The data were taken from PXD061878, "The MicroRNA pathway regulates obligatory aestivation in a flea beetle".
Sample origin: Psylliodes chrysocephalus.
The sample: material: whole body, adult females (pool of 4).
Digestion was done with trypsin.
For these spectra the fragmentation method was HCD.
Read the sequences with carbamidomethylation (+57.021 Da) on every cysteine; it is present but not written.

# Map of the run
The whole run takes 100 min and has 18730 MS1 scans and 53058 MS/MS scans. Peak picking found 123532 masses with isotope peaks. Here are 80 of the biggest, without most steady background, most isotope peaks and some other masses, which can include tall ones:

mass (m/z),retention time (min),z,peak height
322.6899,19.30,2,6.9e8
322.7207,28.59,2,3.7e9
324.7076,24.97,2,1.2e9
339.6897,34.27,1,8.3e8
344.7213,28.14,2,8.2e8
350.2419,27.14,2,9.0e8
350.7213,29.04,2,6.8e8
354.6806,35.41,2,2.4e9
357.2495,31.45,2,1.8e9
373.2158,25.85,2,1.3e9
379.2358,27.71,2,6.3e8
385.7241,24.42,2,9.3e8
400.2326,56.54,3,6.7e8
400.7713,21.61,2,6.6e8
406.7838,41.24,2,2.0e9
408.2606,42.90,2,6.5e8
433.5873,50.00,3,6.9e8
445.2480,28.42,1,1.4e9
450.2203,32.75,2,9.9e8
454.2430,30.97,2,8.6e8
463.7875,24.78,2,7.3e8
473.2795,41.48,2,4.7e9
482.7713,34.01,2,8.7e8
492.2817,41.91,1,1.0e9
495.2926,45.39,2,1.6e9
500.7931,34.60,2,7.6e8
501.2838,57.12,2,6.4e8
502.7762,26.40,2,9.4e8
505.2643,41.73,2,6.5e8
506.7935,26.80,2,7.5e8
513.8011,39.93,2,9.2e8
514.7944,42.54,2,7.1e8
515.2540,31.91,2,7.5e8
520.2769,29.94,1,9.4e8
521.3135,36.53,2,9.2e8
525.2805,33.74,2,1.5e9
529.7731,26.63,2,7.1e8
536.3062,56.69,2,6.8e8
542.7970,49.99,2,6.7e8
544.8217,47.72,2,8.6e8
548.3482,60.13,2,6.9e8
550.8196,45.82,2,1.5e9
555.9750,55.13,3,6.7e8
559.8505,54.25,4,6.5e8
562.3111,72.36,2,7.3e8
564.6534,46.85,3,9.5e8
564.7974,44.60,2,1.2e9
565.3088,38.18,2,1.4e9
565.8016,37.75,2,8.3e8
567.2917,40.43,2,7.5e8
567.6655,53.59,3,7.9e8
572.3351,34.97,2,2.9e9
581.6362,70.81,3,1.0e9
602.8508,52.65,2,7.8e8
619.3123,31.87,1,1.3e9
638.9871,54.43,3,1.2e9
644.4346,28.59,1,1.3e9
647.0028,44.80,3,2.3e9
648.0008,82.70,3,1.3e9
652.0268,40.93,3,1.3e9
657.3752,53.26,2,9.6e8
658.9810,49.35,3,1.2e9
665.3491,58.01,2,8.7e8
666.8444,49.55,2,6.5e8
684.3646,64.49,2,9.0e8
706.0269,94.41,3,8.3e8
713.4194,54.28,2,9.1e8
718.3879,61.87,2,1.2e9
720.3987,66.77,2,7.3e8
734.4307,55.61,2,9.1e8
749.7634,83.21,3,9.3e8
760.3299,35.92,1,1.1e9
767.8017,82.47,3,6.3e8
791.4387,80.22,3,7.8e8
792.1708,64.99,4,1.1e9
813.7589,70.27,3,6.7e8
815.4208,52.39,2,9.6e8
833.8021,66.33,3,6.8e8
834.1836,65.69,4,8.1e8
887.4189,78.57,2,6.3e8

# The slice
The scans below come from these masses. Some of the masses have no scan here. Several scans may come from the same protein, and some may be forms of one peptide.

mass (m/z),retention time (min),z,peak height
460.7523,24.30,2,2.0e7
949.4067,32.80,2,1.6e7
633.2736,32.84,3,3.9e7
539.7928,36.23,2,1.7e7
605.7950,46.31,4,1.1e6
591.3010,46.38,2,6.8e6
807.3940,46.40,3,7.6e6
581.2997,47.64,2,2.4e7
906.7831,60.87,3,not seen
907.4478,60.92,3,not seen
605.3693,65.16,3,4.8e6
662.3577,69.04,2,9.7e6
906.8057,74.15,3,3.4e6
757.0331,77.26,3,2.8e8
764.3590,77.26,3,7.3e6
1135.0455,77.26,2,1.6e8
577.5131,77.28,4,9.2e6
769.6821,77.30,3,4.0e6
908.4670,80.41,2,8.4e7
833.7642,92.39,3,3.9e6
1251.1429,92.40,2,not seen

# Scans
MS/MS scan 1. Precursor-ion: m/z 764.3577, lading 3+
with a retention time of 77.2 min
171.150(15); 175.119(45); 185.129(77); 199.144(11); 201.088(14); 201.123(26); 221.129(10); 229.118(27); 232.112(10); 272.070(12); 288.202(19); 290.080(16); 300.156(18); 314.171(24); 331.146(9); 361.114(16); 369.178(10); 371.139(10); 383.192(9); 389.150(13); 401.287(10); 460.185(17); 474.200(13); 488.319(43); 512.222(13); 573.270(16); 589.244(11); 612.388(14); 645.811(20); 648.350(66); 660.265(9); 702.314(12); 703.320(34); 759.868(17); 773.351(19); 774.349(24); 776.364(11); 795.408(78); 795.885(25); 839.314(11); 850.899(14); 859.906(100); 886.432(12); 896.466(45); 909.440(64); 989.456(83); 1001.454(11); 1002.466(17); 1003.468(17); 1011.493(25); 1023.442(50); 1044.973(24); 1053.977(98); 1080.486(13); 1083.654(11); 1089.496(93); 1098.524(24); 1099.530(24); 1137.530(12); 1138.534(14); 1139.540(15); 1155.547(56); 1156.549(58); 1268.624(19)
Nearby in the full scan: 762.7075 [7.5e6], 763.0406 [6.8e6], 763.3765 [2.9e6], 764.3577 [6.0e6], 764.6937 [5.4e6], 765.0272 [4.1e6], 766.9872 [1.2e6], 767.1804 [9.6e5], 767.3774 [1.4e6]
Matched peaks: 175.12 (y1 +R), 288.20 (y2 +I), 401.29 (y3 +L), 488.32 (y4 +S), 648.35 (y5 +C), 896.47 (y7 +TF), 1011.49 (y8 +D), 1098.52 (y9 +S), 1155.55 (y10 +G), 1268.62 (y11 +I), 703.32 (y12 2+ +D(+21.98)), 759.87 (y13 2+ +I), 859.91 (y15 2+ +EA), 909.44 (y16 2+ +V), 989.46 (y17 2+ +C), 1053.98 (y18 2+ +E), 1089.50 (y19 2+ +A), 185.13 (b2 +IA), 314.17 (b3 +E), 474.20 (b4 +C), 573.27 (b5 +V), 702.31 (b6 +E), 773.35 (b7 +A), 886.43 (b8 +I), 1023.44 (b9 +D(+21.98)), 1137.53 (y10-H2O), 850.90 (y15-H2O 2+), 1044.97 (y18-H2O 2+), 1080.49 (y19-H2O 2+), 201.09 (AE internal), 201.12 (SL internal), 229.12 (VE internal), 272.07 (EC-H2O internal), 290.08 (EC internal), 300.16 (VEA internal), 371.14 (ECV-H2O internal), 389.15 (ECV internal), 460.19 (AECV internal), 1099.53 (y9 iso1), 1138.53 (y10-H2O iso1), 1139.54 (y10-H2O iso2), 1156.55 (y10 iso1)
Peptide matches:
#1 IAECVEAIDIGSDTFCSLIR and a sodium ion in place of a proton (+21.982 Da), position not fixed by the fragments	90%

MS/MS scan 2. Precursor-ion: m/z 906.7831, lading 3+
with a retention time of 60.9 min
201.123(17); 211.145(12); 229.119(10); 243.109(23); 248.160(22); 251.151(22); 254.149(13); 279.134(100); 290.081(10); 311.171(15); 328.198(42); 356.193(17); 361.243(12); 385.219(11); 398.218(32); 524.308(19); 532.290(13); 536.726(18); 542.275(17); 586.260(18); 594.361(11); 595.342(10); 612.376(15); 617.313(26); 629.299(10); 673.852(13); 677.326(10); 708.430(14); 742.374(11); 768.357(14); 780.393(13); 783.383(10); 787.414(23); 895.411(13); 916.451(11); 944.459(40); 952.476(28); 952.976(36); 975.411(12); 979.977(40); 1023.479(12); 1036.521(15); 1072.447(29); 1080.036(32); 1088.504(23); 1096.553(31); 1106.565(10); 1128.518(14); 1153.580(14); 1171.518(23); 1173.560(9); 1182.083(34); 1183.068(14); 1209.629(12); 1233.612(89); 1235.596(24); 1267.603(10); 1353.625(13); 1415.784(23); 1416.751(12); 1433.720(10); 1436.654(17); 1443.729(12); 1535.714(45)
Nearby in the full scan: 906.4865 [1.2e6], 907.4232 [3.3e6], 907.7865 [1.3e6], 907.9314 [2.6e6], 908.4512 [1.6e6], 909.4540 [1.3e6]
Matched peaks: 248.16 (y2 +TK), 361.24 (y3 +I), 524.31 (y4 +Y), 708.43 (y6 +AI), 1096.55 (y10), 1209.63 (y11 +I), 673.85 (y12 2+ +H), 944.46 (y18 2+), 979.98 (y19 2+ +A), 1036.52 (y20 2+ +I), 1080.04 (y21 2+ +S), 1153.58 (y22 2+ +F), 1182.08 (y23 2+ +G), 243.11 (b4), 356.19 (b5 +L), 1173.56 (y23-NH3 2+), 542.28 (b7-H2O), 629.30 (b8-H2O), 328.20 (a5)
Peptide matches:
#1 GGAGLGFSIAGGTDNPHIGDDTAIYITK	99%

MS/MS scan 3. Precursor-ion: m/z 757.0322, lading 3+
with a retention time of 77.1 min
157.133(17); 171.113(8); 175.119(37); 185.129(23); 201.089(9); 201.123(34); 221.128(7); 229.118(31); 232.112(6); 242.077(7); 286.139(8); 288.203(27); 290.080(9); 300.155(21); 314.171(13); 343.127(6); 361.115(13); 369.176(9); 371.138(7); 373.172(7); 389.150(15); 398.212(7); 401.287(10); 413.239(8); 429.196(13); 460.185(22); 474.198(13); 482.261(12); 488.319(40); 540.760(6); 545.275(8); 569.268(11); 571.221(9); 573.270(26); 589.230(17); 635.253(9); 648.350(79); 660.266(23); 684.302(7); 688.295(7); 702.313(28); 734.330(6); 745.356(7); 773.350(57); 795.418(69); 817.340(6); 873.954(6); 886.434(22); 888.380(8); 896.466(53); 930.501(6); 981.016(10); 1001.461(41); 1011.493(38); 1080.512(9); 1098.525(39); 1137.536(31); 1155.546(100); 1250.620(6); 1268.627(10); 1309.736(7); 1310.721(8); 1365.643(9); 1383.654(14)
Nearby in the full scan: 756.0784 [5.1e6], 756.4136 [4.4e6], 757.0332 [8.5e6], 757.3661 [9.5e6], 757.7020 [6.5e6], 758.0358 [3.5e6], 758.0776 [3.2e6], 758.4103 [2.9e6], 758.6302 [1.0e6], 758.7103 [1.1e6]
Compared with scan 1, this peptide measures about 21.98 Da lighter. Recurring here: that scan's y3, y4, y5, y7, y8, y9, y10 and y11. Moved by the same mass: that scan's b9 to 1001.46.
Matched peaks: 175.12 (y1 +R), 288.20 (y2 +I), 401.29 (y3 +L), 488.32 (y4 +S), 648.35 (y5 +C), 795.42 (y6 +F), 398.21 (y6 2+), 896.47 (y7 +T), 1011.49 (y8 +D), 1098.53 (y9 +S), 1155.55 (y10 +G), 1268.63 (y11 +I), 1383.65 (y12 +D), 185.13 (b2 +IA), 314.17 (b3 +E), 474.20 (b4 +C), 573.27 (b5 +V), 702.31 (b6 +E), 773.35 (b7 +A), 886.43 (b8 +I), 1001.46 (b9 +D), 1080.51 (y9-H2O), 540.76 (y9-H2O 2+), 1137.54 (y10-H2O), 569.27 (y10-H2O 2+), 1250.62 (y11-H2O), 1365.64 (y12-H2O), 684.30 (b6-H2O), 157.13 (a2), 545.28 (a5), 745.36 (a7), 171.11 (IG internal), 201.09 (AE internal), 201.12 (SL internal), 229.12 (VE internal), 286.14 (DIG internal), 290.08 (EC internal), 300.16 (VEA internal), 361.12 (AEC internal), 371.14 (ECV-H2O internal), 373.17 (DIGS internal), 389.15 (ECV internal), 413.24 (VEAI internal), 429.20 (EAID internal), 460.19 (AECV internal)
Peptide matches:
#1 IAECVEAIDIGSDTFCSLIR	99%

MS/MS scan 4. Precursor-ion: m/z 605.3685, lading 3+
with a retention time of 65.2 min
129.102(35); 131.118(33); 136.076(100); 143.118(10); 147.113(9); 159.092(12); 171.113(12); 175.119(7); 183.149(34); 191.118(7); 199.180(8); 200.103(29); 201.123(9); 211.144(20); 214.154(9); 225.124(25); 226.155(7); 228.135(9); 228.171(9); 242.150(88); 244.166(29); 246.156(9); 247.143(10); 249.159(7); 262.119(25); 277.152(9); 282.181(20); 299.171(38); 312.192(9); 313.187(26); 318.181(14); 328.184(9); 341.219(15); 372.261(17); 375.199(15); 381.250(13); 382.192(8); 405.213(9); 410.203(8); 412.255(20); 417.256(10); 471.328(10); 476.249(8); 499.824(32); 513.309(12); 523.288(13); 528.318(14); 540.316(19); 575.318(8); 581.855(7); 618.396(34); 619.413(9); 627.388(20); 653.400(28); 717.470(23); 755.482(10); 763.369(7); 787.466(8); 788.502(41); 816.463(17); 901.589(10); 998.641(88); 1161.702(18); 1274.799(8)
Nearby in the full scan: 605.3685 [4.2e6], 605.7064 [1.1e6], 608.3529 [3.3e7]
Matched peaks: 147.11 (y1 +K), 244.17 (y2 +P), 372.26 (y3 +K), 471.33 (y4 +V), 618.40 (y5 +F), 717.47 (y6 +V), 788.50 (y7 +A), 901.59 (y8 +I), 998.64 (y9 +P), 499.82 (y9 2+), 1161.70 (y10 +Y), 1274.80 (y11 +L), 242.15 (b2 +LQ), 341.22 (b3 +V), 412.26 (b4 +A), 540.32 (b5 +Q), 653.40 (b6 +L), 816.46 (b7 +Y), 129.10 (y1-H2O), 226.16 (y2-H2O), 225.12 (b2-NH3), 523.29 (b5-NH3), 214.15 (a2), 143.12 (VA-CO internal), 171.11 (VA internal), 183.15 (PI-CO internal), 200.10 (AQ internal), 211.14 (PI internal), 228.14 (QV internal), 228.17 (VK internal), 247.14 (VF internal), 282.18 (PIA internal), 299.17 (QVA internal), 313.19 (AQL internal), 318.18 (AVF internal), 381.25 (PIAV internal), 405.21 (QLY internal), 476.25 (AQLY internal), 528.32 (PIAVF internal), 627.39 (PIAVFV internal), 136.08 (imm Y)
Peptide matches:
#1 LQVAQLYPIAVFVKPK	99%

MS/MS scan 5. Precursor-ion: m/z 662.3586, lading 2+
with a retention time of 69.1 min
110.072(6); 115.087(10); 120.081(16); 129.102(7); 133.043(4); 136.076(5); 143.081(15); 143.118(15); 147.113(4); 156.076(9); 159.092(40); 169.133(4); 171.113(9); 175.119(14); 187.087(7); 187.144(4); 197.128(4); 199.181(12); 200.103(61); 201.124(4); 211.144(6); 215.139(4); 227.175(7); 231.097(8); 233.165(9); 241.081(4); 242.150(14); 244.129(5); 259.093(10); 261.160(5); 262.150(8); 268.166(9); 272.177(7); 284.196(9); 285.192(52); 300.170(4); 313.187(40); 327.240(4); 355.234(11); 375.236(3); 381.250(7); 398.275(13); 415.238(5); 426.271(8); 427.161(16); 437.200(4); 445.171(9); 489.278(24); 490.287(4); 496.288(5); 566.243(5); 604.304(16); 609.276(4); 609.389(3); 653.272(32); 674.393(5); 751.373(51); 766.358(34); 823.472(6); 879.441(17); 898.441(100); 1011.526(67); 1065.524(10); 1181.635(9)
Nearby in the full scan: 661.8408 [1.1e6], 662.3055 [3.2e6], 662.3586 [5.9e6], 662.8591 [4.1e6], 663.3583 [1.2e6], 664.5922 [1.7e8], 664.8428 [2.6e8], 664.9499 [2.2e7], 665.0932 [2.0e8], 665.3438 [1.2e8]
Matched peaks: 175.12 (y1 +R), 262.15 (y2 +S), 375.24 (y3 +L), 489.28 (y4 +N), 604.30 (y5 +D), 751.37 (y6 +F), 898.44 (y7 +F), 1011.53 (y8 +L), 1181.64 (y10 +GL), 143.08 (b2 +AA), 200.10 (b3 +G), 313.19 (b4 +L), 426.27 (b5 +L), 115.09 (a2), 285.19 (a4), 398.28 (a5), 143.12 (GL-CO internal), 171.11 (GL internal), 199.18 (LL-CO internal), 201.12 (LS internal), 227.18 (LL internal), 233.17 (LF-CO internal), 242.15 (AGL internal), 261.16 (LF internal), 284.20 (GLL internal), 355.23 (AGLL internal), 120.08 (imm F)
Peptide matches:
#1 AAGLLFFDNLSR	99%

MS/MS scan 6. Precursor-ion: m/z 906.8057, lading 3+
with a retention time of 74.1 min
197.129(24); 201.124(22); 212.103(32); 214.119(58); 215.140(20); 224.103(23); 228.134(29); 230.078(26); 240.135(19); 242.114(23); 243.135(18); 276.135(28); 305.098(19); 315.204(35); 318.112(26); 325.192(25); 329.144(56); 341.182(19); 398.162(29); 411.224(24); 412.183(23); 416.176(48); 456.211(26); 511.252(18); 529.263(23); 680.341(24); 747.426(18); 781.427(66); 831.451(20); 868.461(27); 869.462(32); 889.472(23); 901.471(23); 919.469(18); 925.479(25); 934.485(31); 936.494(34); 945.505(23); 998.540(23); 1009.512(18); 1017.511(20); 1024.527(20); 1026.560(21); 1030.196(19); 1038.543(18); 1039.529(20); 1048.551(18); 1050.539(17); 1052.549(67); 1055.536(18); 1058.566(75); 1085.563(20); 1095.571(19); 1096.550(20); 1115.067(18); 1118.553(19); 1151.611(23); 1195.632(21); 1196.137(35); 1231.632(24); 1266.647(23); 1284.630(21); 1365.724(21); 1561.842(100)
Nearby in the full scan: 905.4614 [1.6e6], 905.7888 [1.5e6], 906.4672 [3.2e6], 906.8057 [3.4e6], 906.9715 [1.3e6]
Matched peaks: 1052.55 (y10), 1151.61 (y11 +V), 1266.65 (y12 +D), 1365.72 (y13 +V), 1561.84 (y15 +PV), 781.43 (y15 2+), 1095.57 (y21 2+), 1195.63 (y23 2+ +SI), 214.12 (b2 +VN), 329.14 (b3 +D), 416.18 (b4 +S), 529.26 (b5 +I), 398.16 (b4-H2O), 511.25 (b5-H2O), 925.48 (b9-H2O), 411.22 (DVPV internal), 1196.14 (y23 2+ iso1)
Peptide matches:
#1 VNDSILSVN(+0.98)DVPVVDVPHAMAVDALK	45%

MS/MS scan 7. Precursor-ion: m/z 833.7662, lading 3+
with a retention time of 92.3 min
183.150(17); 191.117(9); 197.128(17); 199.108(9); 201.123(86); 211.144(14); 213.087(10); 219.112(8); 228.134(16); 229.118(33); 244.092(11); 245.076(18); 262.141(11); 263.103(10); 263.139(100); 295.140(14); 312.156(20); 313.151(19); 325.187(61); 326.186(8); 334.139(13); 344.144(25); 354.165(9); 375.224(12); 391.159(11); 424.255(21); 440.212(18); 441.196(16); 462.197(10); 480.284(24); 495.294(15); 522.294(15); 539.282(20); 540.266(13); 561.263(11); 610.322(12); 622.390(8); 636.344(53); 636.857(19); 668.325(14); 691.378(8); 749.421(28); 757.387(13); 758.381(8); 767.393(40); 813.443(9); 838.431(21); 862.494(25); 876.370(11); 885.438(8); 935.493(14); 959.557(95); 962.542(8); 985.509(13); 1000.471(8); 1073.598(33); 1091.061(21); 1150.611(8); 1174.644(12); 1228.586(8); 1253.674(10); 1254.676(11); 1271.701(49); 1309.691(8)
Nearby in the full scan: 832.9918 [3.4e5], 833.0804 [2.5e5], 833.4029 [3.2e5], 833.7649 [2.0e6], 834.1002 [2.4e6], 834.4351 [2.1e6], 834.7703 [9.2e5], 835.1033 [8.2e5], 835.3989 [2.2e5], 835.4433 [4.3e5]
Matched peaks: 262.14 (y2 +DK), 375.22 (y3 +L), 522.29 (y4 +F), 636.34 (y5 +N), 749.42 (y6 +L), 862.49 (y7 +L), 959.56 (y8 +P), 480.28 (y8 2+), 1073.60 (y9 +N), 1174.64 (y10 +T), 1271.70 (y11 +P), 229.12 (b2 +DI), 344.14 (b3 +D), 441.20 (b4 +P), 540.27 (b5 +V), 668.33 (b6 +Q), 767.39 (b7 +V), 838.43 (b8 +A), 985.51 (b9 +F), 1228.59 (b11 +DQ), 1253.67 (y11-H2O), 1254.68 (y11-NH3), 691.38 (y12-H2O 2+), 201.12 (a2), 183.15 (PL-CO internal), 191.12 (AF-CO internal), 197.13 (PV internal), 199.11 (PT internal), 211.14 (PL internal), 213.09 (DP internal), 219.11 (AF internal), 228.13 (VQ internal), 244.09 (DQ internal), 263.10 (FD internal), 295.14 (PTN-H2O internal), 312.16 (DPV internal), 313.15 (PTN internal), 325.19 (PVQ internal), 334.14 (AFD internal), 391.16 (FDQ internal), 424.26 (PVQV internal), 440.21 (DPVQ internal), 462.20 (AFDQ internal), 495.29 (PVQVA internal)
Peptide matches:
#1 DIDPVQVAFDQPTNPLLNFLDK	99%

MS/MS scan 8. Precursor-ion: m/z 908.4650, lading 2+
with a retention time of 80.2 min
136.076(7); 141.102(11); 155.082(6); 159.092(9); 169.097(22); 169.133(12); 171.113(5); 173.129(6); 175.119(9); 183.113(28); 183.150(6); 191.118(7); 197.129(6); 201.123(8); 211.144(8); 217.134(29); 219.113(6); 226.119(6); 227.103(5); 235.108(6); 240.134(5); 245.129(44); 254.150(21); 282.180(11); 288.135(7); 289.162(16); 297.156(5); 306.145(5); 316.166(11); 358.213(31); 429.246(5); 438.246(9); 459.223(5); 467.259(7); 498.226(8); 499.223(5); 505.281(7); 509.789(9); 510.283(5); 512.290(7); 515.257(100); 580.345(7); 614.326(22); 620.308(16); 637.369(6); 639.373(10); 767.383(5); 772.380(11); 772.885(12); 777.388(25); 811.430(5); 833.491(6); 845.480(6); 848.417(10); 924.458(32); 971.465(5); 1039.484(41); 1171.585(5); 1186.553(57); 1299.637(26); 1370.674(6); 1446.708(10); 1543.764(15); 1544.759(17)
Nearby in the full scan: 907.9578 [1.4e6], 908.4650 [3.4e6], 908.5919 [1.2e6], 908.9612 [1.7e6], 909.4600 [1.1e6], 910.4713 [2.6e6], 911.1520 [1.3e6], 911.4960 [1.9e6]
Matched peaks: 175.12 (y1 +R), 289.16 (y2 +N), 515.26 (y4 +PE), 614.33 (y5 +V), 777.39 (y6 +Y), 924.46 (y7 +F), 1039.48 (y8 +D), 1186.55 (y9 +F), 1299.64 (y10 +L), 1446.71 (y11 +F), 1543.76 (y12 +P), 772.38 (y12 2+), 201.12 (b2 +VT), 498.23 (y4-NH3), 183.11 (b2-H2O), 254.15 (b3-H2O), 173.13 (a2), 141.10 (AP-CO internal), 169.10 (AP internal), 169.13 (VP-CO internal), 197.13 (VP internal), 217.13 (PF-CO internal), 227.10 (PE internal), 245.13 (PF internal), 316.17 (APF internal), 358.21 (PFL internal), 429.25 (APFL internal), 505.28 (PFLF internal), 620.31 (PFLFD internal), 136.08 (imm Y), 772.89 (y12 2+ iso1), 1544.76 (y12 iso1)
Peptide matches:
#1 VTAPFLFDFYVPENR via the M+1 peak	99%

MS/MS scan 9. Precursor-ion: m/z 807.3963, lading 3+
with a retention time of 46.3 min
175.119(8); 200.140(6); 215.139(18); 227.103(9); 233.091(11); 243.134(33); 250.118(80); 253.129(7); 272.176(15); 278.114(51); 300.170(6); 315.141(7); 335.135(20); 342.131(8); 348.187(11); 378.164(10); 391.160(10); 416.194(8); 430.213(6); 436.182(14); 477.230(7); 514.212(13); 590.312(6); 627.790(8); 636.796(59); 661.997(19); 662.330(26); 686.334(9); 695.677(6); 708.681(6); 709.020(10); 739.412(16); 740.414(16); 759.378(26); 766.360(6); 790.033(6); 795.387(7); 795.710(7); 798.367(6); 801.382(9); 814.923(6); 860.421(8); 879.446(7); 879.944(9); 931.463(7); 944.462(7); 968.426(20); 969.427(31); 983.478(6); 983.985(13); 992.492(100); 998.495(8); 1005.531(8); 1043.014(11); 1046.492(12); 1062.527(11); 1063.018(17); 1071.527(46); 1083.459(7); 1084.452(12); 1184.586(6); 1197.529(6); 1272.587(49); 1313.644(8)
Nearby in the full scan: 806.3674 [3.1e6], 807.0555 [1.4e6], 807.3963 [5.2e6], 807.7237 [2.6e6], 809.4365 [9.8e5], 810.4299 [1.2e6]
Matched peaks: 348.19 (y3 +NSK), 477.23 (y4 +E), 590.31 (y5 +L), 814.92 (y13 2+), 879.45 (y14 2+ +E), 992.49 (y16 2+ +PE), 1043.01 (y17 2+ +T), 695.68 (y17 3+), 1071.53 (y18 2+ +G), 278.11 (b2 +NY), 335.14 (b3 +G), 436.18 (b4 +T), 983.48 (y16-H2O 2+), 983.99 (y16-NH3 2+), 1062.53 (y18-H2O 2+), 1063.02 (y18-NH3 2+), 250.12 (a2), 801.38 (precursor-NH3 3+), 215.14 (LE-CO internal), 227.10 (PE internal), 243.13 (LE internal), 879.94 (y14 2+ iso1)
Peptide matches:
#1 NYGTPEEEQHRLEVFLENSK via the M+1 peak	90%

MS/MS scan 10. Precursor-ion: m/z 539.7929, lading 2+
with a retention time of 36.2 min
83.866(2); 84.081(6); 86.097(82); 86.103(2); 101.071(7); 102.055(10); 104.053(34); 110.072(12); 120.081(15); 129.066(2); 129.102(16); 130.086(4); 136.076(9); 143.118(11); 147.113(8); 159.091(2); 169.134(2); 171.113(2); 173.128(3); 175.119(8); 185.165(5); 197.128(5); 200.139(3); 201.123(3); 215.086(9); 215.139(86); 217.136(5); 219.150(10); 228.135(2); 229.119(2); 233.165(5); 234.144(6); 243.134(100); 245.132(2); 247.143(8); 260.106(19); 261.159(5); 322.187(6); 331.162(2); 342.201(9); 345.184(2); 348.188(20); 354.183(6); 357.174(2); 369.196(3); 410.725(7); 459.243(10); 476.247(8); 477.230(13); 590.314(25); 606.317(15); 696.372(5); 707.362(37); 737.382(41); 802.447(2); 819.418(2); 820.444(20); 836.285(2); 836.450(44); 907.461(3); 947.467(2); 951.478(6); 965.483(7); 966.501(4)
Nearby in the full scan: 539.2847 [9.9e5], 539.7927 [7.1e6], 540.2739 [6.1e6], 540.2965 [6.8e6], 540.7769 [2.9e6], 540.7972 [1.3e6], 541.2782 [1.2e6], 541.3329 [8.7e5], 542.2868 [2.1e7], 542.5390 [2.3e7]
Matched peaks: 147.11 (y1 +K), 234.14 (y2 +S), 348.19 (y3 +N), 477.23 (y4 +E), 590.31 (y5 +L), 737.38 (y6 +F), 369.20 (y6 2+), 836.45 (y7 +V), 243.13 (b2 +LE), 342.20 (b3 +V), 129.10 (y1-H2O), 130.09 (y1-NH3), 331.16 (y3-NH3), 819.42 (y7-NH3), 215.14 (a2), 201.12 (EV-CO internal), 219.15 (VF-CO internal), 229.12 (EV internal), 233.17 (FL-CO internal), 247.14 (VF internal), 261.16 (FL internal), 357.17 (LEN internal), 84.08 (imm K-NH3), 86.10 (imm L/I), 102.06 (imm E), 120.08 (imm F)
Peptide matches:
#1 LEVFLENSK	99%

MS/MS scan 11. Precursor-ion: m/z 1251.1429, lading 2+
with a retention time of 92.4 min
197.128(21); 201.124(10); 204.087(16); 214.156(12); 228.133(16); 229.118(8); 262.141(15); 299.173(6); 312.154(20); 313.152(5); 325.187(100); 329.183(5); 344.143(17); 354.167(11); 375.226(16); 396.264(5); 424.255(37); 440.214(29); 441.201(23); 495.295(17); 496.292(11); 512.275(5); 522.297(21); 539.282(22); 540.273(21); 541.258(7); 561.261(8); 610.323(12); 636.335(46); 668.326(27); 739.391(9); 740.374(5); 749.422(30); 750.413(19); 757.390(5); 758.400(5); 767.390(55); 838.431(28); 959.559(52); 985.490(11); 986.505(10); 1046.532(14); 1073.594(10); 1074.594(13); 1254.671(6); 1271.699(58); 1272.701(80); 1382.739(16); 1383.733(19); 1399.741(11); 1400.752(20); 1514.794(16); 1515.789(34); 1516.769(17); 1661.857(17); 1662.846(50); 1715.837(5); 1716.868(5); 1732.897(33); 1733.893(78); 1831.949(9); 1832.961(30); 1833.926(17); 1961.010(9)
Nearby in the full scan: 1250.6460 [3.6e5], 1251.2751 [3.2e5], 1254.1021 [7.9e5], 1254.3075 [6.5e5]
Matched peaks: 262.14 (y2 +DK), 375.23 (y3 +L), 522.30 (y4 +F), 636.34 (y5 +N), 749.42 (y6 +L), 959.56 (y8 +PL), 1074.59 (y9 +N(+0.98)), 1272.70 (y11 +PT), 1400.75 (y12 +Q), 1515.79 (y13 +D), 758.40 (y13 2+), 1662.85 (y14 +F), 1733.89 (y15 +A), 1832.96 (y16 +V), 1961.01 (y17 +Q), 229.12 (b2 +DI), 344.14 (b3 +D), 441.20 (b4 +P), 540.27 (b5 +V), 668.33 (b6 +Q), 767.39 (b7 +V), 838.43 (b8 +A), 985.49 (b9 +F), 1254.67 (y11-H2O), 1382.74 (y12-H2O), 1383.73 (y12-NH3), 1715.84 (y15-H2O), 1716.87 (y15-NH3), 201.12 (a2), 512.28 (a5), 197.13 (PV internal), 299.17 (QVA internal), 325.19 (PVQ internal), 424.26 (PVQV internal), 440.21 (DPVQ internal), 495.30 (PVQVA internal)
Peptide matches:
#1 DIDPVQVAFDQPTN(+0.98)PLLNFLDK via the M+1 peak	60%
#2 DIDPVQVAFDQPTNPLLNFLDK via the M+2 peak	25%
#3 DIDPVQVAFDQ(+0.98)PTNPLLNFLDK via the M+1 peak	5%
The 1 Da shift has two readings: isotope or deamidation.

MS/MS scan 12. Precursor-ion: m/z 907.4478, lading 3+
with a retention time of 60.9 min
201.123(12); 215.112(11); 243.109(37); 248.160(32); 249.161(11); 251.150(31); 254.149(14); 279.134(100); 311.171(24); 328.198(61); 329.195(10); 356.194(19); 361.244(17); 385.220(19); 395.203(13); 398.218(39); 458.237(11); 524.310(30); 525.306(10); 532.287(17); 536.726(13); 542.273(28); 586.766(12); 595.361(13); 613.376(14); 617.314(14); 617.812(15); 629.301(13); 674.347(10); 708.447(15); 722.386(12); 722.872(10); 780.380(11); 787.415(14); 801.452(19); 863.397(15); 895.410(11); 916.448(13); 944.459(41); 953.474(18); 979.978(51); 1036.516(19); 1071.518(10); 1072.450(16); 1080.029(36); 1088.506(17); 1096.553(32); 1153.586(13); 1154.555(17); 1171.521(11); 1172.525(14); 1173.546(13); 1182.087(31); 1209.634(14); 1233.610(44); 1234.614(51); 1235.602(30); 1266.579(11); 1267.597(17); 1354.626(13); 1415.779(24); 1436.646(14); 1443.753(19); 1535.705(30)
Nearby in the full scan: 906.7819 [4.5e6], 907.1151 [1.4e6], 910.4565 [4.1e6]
Matched peaks: 248.16 (y2 +TK), 361.24 (y3 +I), 524.31 (y4 +Y), 1096.55 (y10), 1209.63 (y11 +I), 1443.75 (y13 +PH), 722.39 (y13 2+), 944.46 (y18 2+), 979.98 (y19 2+ +A), 1036.52 (y20 2+ +I), 1080.03 (y21 2+ +S), 1182.09 (y23 2+ +GF), 243.11 (b4), 356.19 (b5 +L), 1071.52 (y21-NH3 2+), 395.20 (b6-H2O), 542.27 (b7-H2O), 629.30 (b8-H2O), 1354.63 (b16-H2O), 215.11 (a4), 328.20 (a5)
Peptide matches:
#1 GGAGLGFSIAGGTDNPHIGDDTAIYITK via the M+2 peak	90%

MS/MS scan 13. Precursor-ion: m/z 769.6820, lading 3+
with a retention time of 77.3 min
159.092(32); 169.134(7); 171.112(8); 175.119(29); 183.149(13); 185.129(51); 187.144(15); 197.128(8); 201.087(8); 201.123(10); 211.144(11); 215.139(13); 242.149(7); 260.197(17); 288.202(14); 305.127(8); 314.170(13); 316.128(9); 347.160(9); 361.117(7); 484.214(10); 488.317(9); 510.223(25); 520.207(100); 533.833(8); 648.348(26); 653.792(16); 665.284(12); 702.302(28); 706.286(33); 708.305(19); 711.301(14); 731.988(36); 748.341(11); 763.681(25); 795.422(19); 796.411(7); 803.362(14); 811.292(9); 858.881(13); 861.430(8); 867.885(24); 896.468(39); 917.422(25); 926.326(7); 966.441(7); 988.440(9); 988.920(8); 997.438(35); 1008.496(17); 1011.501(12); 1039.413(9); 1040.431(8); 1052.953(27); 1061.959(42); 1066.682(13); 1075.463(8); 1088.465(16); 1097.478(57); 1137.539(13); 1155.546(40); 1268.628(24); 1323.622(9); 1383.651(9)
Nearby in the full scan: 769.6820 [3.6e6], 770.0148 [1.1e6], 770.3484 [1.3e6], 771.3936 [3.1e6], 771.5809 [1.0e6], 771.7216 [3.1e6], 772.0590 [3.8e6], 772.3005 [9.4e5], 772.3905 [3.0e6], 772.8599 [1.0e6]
Compared with scan 3, the neutral mass is about 37.95 Da heavier. Shared peaks include scan 3's y2, y4, y5, y6, y7, y8, y10 and y11. Shifted by that mass: that scan's b9 to 1039.41.
Matched peaks: 175.12 (y1 +R), 288.20 (y2 +I), 488.32 (y4 +SL), 648.35 (y5 +C), 795.42 (y6 +F), 896.47 (y7 +T), 1011.50 (y8 +D), 1155.55 (y10 +GS), 1268.63 (y11 +I), 711.30 (y12 2+ +D(+37.95)), 803.36 (y14 2+ +AI), 867.89 (y15 2+ +E), 917.42 (y16 2+ +V), 997.44 (y17 2+ +C), 1061.96 (y18 2+ +E), 708.31 (y18 3+), 1097.48 (y19 2+ +A), 731.99 (y19 3+), 185.13 (b2 +IA), 314.17 (b3 +E), 702.30 (b6 +CVE), 1039.41 (b9 +AID(+37.95)), 1137.54 (y10-H2O), 858.88 (y15-H2O 2+), 988.44 (y17-H2O 2+), 988.92 (y17-NH3 2+), 1052.95 (y18-H2O 2+), 1088.47 (y19-H2O 2+), 763.68 (precursor-H2O 3+), 171.11 (IG internal), 201.09 (AE internal), 201.12 (SL internal), 361.12 (AEC internal)
Peptide matches:
#1 IAECVEAIDIGSDTFCSLIR with a calcium ion in place of two protons (+37.947 Da); the site is not settled	90%

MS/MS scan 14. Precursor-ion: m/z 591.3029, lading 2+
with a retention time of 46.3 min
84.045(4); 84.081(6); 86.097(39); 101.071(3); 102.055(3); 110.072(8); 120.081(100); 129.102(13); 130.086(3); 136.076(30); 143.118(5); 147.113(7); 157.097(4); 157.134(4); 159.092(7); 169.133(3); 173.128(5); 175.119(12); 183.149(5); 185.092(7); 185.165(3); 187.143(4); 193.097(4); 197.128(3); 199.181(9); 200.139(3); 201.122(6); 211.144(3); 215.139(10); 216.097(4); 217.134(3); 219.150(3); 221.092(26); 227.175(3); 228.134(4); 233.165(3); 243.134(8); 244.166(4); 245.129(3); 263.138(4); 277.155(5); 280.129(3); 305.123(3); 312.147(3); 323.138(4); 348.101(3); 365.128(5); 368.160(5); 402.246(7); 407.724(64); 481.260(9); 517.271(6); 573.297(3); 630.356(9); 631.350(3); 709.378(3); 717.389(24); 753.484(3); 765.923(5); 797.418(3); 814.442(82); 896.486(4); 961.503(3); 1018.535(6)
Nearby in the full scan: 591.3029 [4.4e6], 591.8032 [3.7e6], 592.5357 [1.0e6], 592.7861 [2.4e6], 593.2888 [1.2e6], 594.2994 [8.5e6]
Matched peaks: 175.12 (y1 +R), 402.25 (y3 +QV), 517.27 (y4 +D), 630.36 (y5 +L), 717.39 (y6 +S), 814.44 (y7 +P), 407.72 (y7 2+), 961.50 (y8 +F), 481.26 (y8 2+), 1018.54 (y9 +G), 221.09 (b2 +YG), 368.16 (b3 +F), 797.42 (y7-NH3), 193.10 (a2), 157.10 (PS-CO internal), 173.13 (SL-CO internal), 185.09 (PS internal), 200.14 (QV-CO internal), 201.12 (SL internal), 217.13 (FP-CO internal), 228.13 (QV internal), 245.13 (FP internal), 84.05 (imm Q-NH3), 86.10 (imm L/I), 101.07 (imm Q), 120.08 (imm F), 136.08 (imm Y)
Peptide matches:
#1 YGFPSLDQVR	99%

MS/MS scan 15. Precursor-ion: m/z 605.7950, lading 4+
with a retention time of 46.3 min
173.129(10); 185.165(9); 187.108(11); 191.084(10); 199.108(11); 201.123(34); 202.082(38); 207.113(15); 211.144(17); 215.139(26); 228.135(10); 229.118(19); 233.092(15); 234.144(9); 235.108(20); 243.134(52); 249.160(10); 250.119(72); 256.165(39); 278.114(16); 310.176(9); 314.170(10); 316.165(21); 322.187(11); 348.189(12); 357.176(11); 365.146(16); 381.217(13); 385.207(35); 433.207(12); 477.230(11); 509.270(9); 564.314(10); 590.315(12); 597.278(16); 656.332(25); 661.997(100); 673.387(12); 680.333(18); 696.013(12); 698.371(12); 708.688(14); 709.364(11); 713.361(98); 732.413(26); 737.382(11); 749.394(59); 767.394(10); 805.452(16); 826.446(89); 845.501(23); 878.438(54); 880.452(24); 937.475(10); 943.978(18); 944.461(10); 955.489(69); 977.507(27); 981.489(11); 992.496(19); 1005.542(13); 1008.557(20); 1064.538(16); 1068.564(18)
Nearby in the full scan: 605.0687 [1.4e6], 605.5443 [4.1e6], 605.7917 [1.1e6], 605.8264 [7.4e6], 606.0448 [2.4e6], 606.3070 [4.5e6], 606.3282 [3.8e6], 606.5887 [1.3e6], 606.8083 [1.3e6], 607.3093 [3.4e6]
Matched peaks: 234.14 (y2 +SK), 348.19 (y3 +N), 477.23 (y4 +E), 590.32 (y5 +L), 737.38 (y6 +F), 943.98 (y15 2+), 992.50 (y16 2+ +P), 662.00 (y16 3+), 278.11 (b2 +NY), 250.12 (a2)
Peptide matches:
#1 NYGTPEEEQHRLEVFLENSK via the M+1 peak	90%

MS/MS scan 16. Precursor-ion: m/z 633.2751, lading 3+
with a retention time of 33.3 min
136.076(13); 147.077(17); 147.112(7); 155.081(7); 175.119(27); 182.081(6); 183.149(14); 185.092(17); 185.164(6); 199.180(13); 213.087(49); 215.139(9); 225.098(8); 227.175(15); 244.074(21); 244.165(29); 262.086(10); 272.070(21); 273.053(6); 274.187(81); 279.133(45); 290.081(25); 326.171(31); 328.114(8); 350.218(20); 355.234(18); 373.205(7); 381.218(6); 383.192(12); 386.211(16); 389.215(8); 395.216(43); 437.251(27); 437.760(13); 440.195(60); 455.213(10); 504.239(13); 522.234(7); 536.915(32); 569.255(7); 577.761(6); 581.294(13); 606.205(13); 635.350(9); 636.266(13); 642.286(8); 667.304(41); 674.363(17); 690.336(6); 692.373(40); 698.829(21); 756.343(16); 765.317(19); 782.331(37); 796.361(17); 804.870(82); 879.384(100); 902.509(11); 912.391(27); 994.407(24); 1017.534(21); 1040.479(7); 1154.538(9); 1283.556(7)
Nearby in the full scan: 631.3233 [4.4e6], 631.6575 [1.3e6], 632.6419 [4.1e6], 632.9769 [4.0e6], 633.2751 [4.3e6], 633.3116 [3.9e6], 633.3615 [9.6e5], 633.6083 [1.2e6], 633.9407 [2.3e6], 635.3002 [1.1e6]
Matched peaks: 175.12 (y1 +R), 522.23 (y4 +TMD), 636.27 (y5 +N), 765.32 (y6 +E), 912.39 (y7 +F), 1040.48 (y8 +K), 1154.54 (y9 +N), 577.76 (y9 2+), 1283.56 (y10 +E), 642.29 (y10 2+), 698.83 (y11 2+ +I), 756.34 (y12 2+ +D), 804.87 (y13 2+ +P), 536.92 (y13 3+), 290.08 (b2 +EC), 569.26 (y9-NH3 2+), 796.36 (y13-NH3 2+), 272.07 (b2-H2O), 262.09 (a2), 326.17 (PDI internal), 455.21 (PDIE internal)
Peptide matches:
#1 ECPDIENKFENTMDR	99%

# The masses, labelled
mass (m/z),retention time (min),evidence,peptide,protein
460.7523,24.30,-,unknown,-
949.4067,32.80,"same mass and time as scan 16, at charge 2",ECPDIENKFENTMDR,Uncharacterized protein (A0A9P0CHA6)
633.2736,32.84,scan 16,ECPDIENKFENTMDR,Uncharacterized protein (A0A9P0CHA6)
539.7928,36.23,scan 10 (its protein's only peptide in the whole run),LEVFLENSK,Cathepsin propeptide inhibitor domain-containing protein (A0A9P0CL34) (rests on one peptide)
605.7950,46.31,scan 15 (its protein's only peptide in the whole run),NYGTPEEEQHRLEVFLENSK via the M+1 peak,Cathepsin propeptide inhibitor domain-containing protein (A0A9P0CL34) (rests on one peptide)
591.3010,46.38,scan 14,YGFPSLDQVR,Endonuclease (A0A9P0GJ32)
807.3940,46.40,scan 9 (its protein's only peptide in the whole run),NYGTPEEEQHRLEVFLENSK via the M+1 peak,Cathepsin propeptide inhibitor domain-containing protein (A0A9P0CL34) (rests on one peptide)
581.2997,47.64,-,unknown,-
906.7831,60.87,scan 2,GGAGLGFSIAGGTDNPHIGDDTAIYITK,Disks large 1 tumor suppressor protein (A0A9P0CX04)
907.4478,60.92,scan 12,GGAGLGFSIAGGTDNPHIGDDTAIYITK via the M+2 peak,Disks large 1 tumor suppressor protein (A0A9P0CX04)
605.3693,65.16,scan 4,LQVAQLYPIAVFVKPK,Disks large 1 tumor suppressor protein (A0A9P0CX04)
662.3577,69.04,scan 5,AAGLLFFDNLSR,Endonuclease (A0A9P0GJ32)
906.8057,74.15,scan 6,VNDSILSVN(+0.98)DVPVVDVPHAMAVDALK (only a guess),"Disks large 1 tumor suppressor protein (A0A9P0CX04), if the peptide is right"
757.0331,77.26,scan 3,IAECVEAIDIGSDTFCSLIR,Uncharacterized protein (A0A9P0CHA6)
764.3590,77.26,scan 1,"IAECVEAIDIGSDTFCSLIR, carrying a sodium ion in place of a proton (+21.982 Da) at an undetermined site",Uncharacterized protein (A0A9P0CHA6)
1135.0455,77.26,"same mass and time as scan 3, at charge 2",IAECVEAIDIGSDTFCSLIR,Uncharacterized protein (A0A9P0CHA6)
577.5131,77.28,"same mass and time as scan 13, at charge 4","IAECVEAIDIGSDTFCSLIR, carrying a calcium ion in place of two protons (+37.947 Da) at an undetermined site",Uncharacterized protein (A0A9P0CHA6)
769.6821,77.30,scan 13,IAECVEAIDIGSDTFCSLIR with a calcium ion in place of two protons (+37.947 Da); the site is not settled,Uncharacterized protein (A0A9P0CHA6)
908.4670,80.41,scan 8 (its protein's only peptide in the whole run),VTAPFLFDFYVPENR via the M+1 peak,Alpha-tubulin N-acetyltransferase (A0A9P0CZQ5) (rests on one peptide)
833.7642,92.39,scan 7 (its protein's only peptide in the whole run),DIDPVQVAFDQPTNPLLNFLDK,Alpha-tubulin N-acetyltransferase (A0A9P0CZQ5) (rests on one peptide)
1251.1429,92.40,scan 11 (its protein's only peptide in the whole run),DIDPVQVAFDQPTN(+0.98)PLLNFLDK via the M+1 peak (uncertain),Alpha-tubulin N-acetyltransferase (A0A9P0CZQ5) (rests on one peptide)

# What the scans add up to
- Scans 1, 3, 13 and 16: 2 peptides of Uncharacterized protein (PSYICH_LOCUS2493, A0A9P0CHA6). These scans cover residues 60-94 of its 227 residues.
- Scans 2, 4 and 12: 2 peptides of Disks large 1 tumor suppressor protein (PSYICH_LOCUS9972, A0A9P0CX04). These scans cover residues 17-44 and 689-704 of its 775 residues. Scan 6 may belong here too.
- Scans 5 and 14: 2 peptides of Endonuclease (PSYICH_LOCUS10893, A0A9P0GJ32). These scans cover residues 87-96 and 296-307 of its 318 residues.
- Scans 7, 8 and 11: 2 peptides of Alpha-tubulin N-acetyltransferase (PSYICH_LOCUS11627, A0A9P0CZQ5). These scans cover residues 113-127 and 145-166 of its 239 residues.
- Scans 9, 10 and 15: 2 peptides of Cathepsin propeptide inhibitor domain-containing protein (PSYICH_LOCUS2606, A0A9P0CL34). These scans cover residues 34-53 of its 100 residues.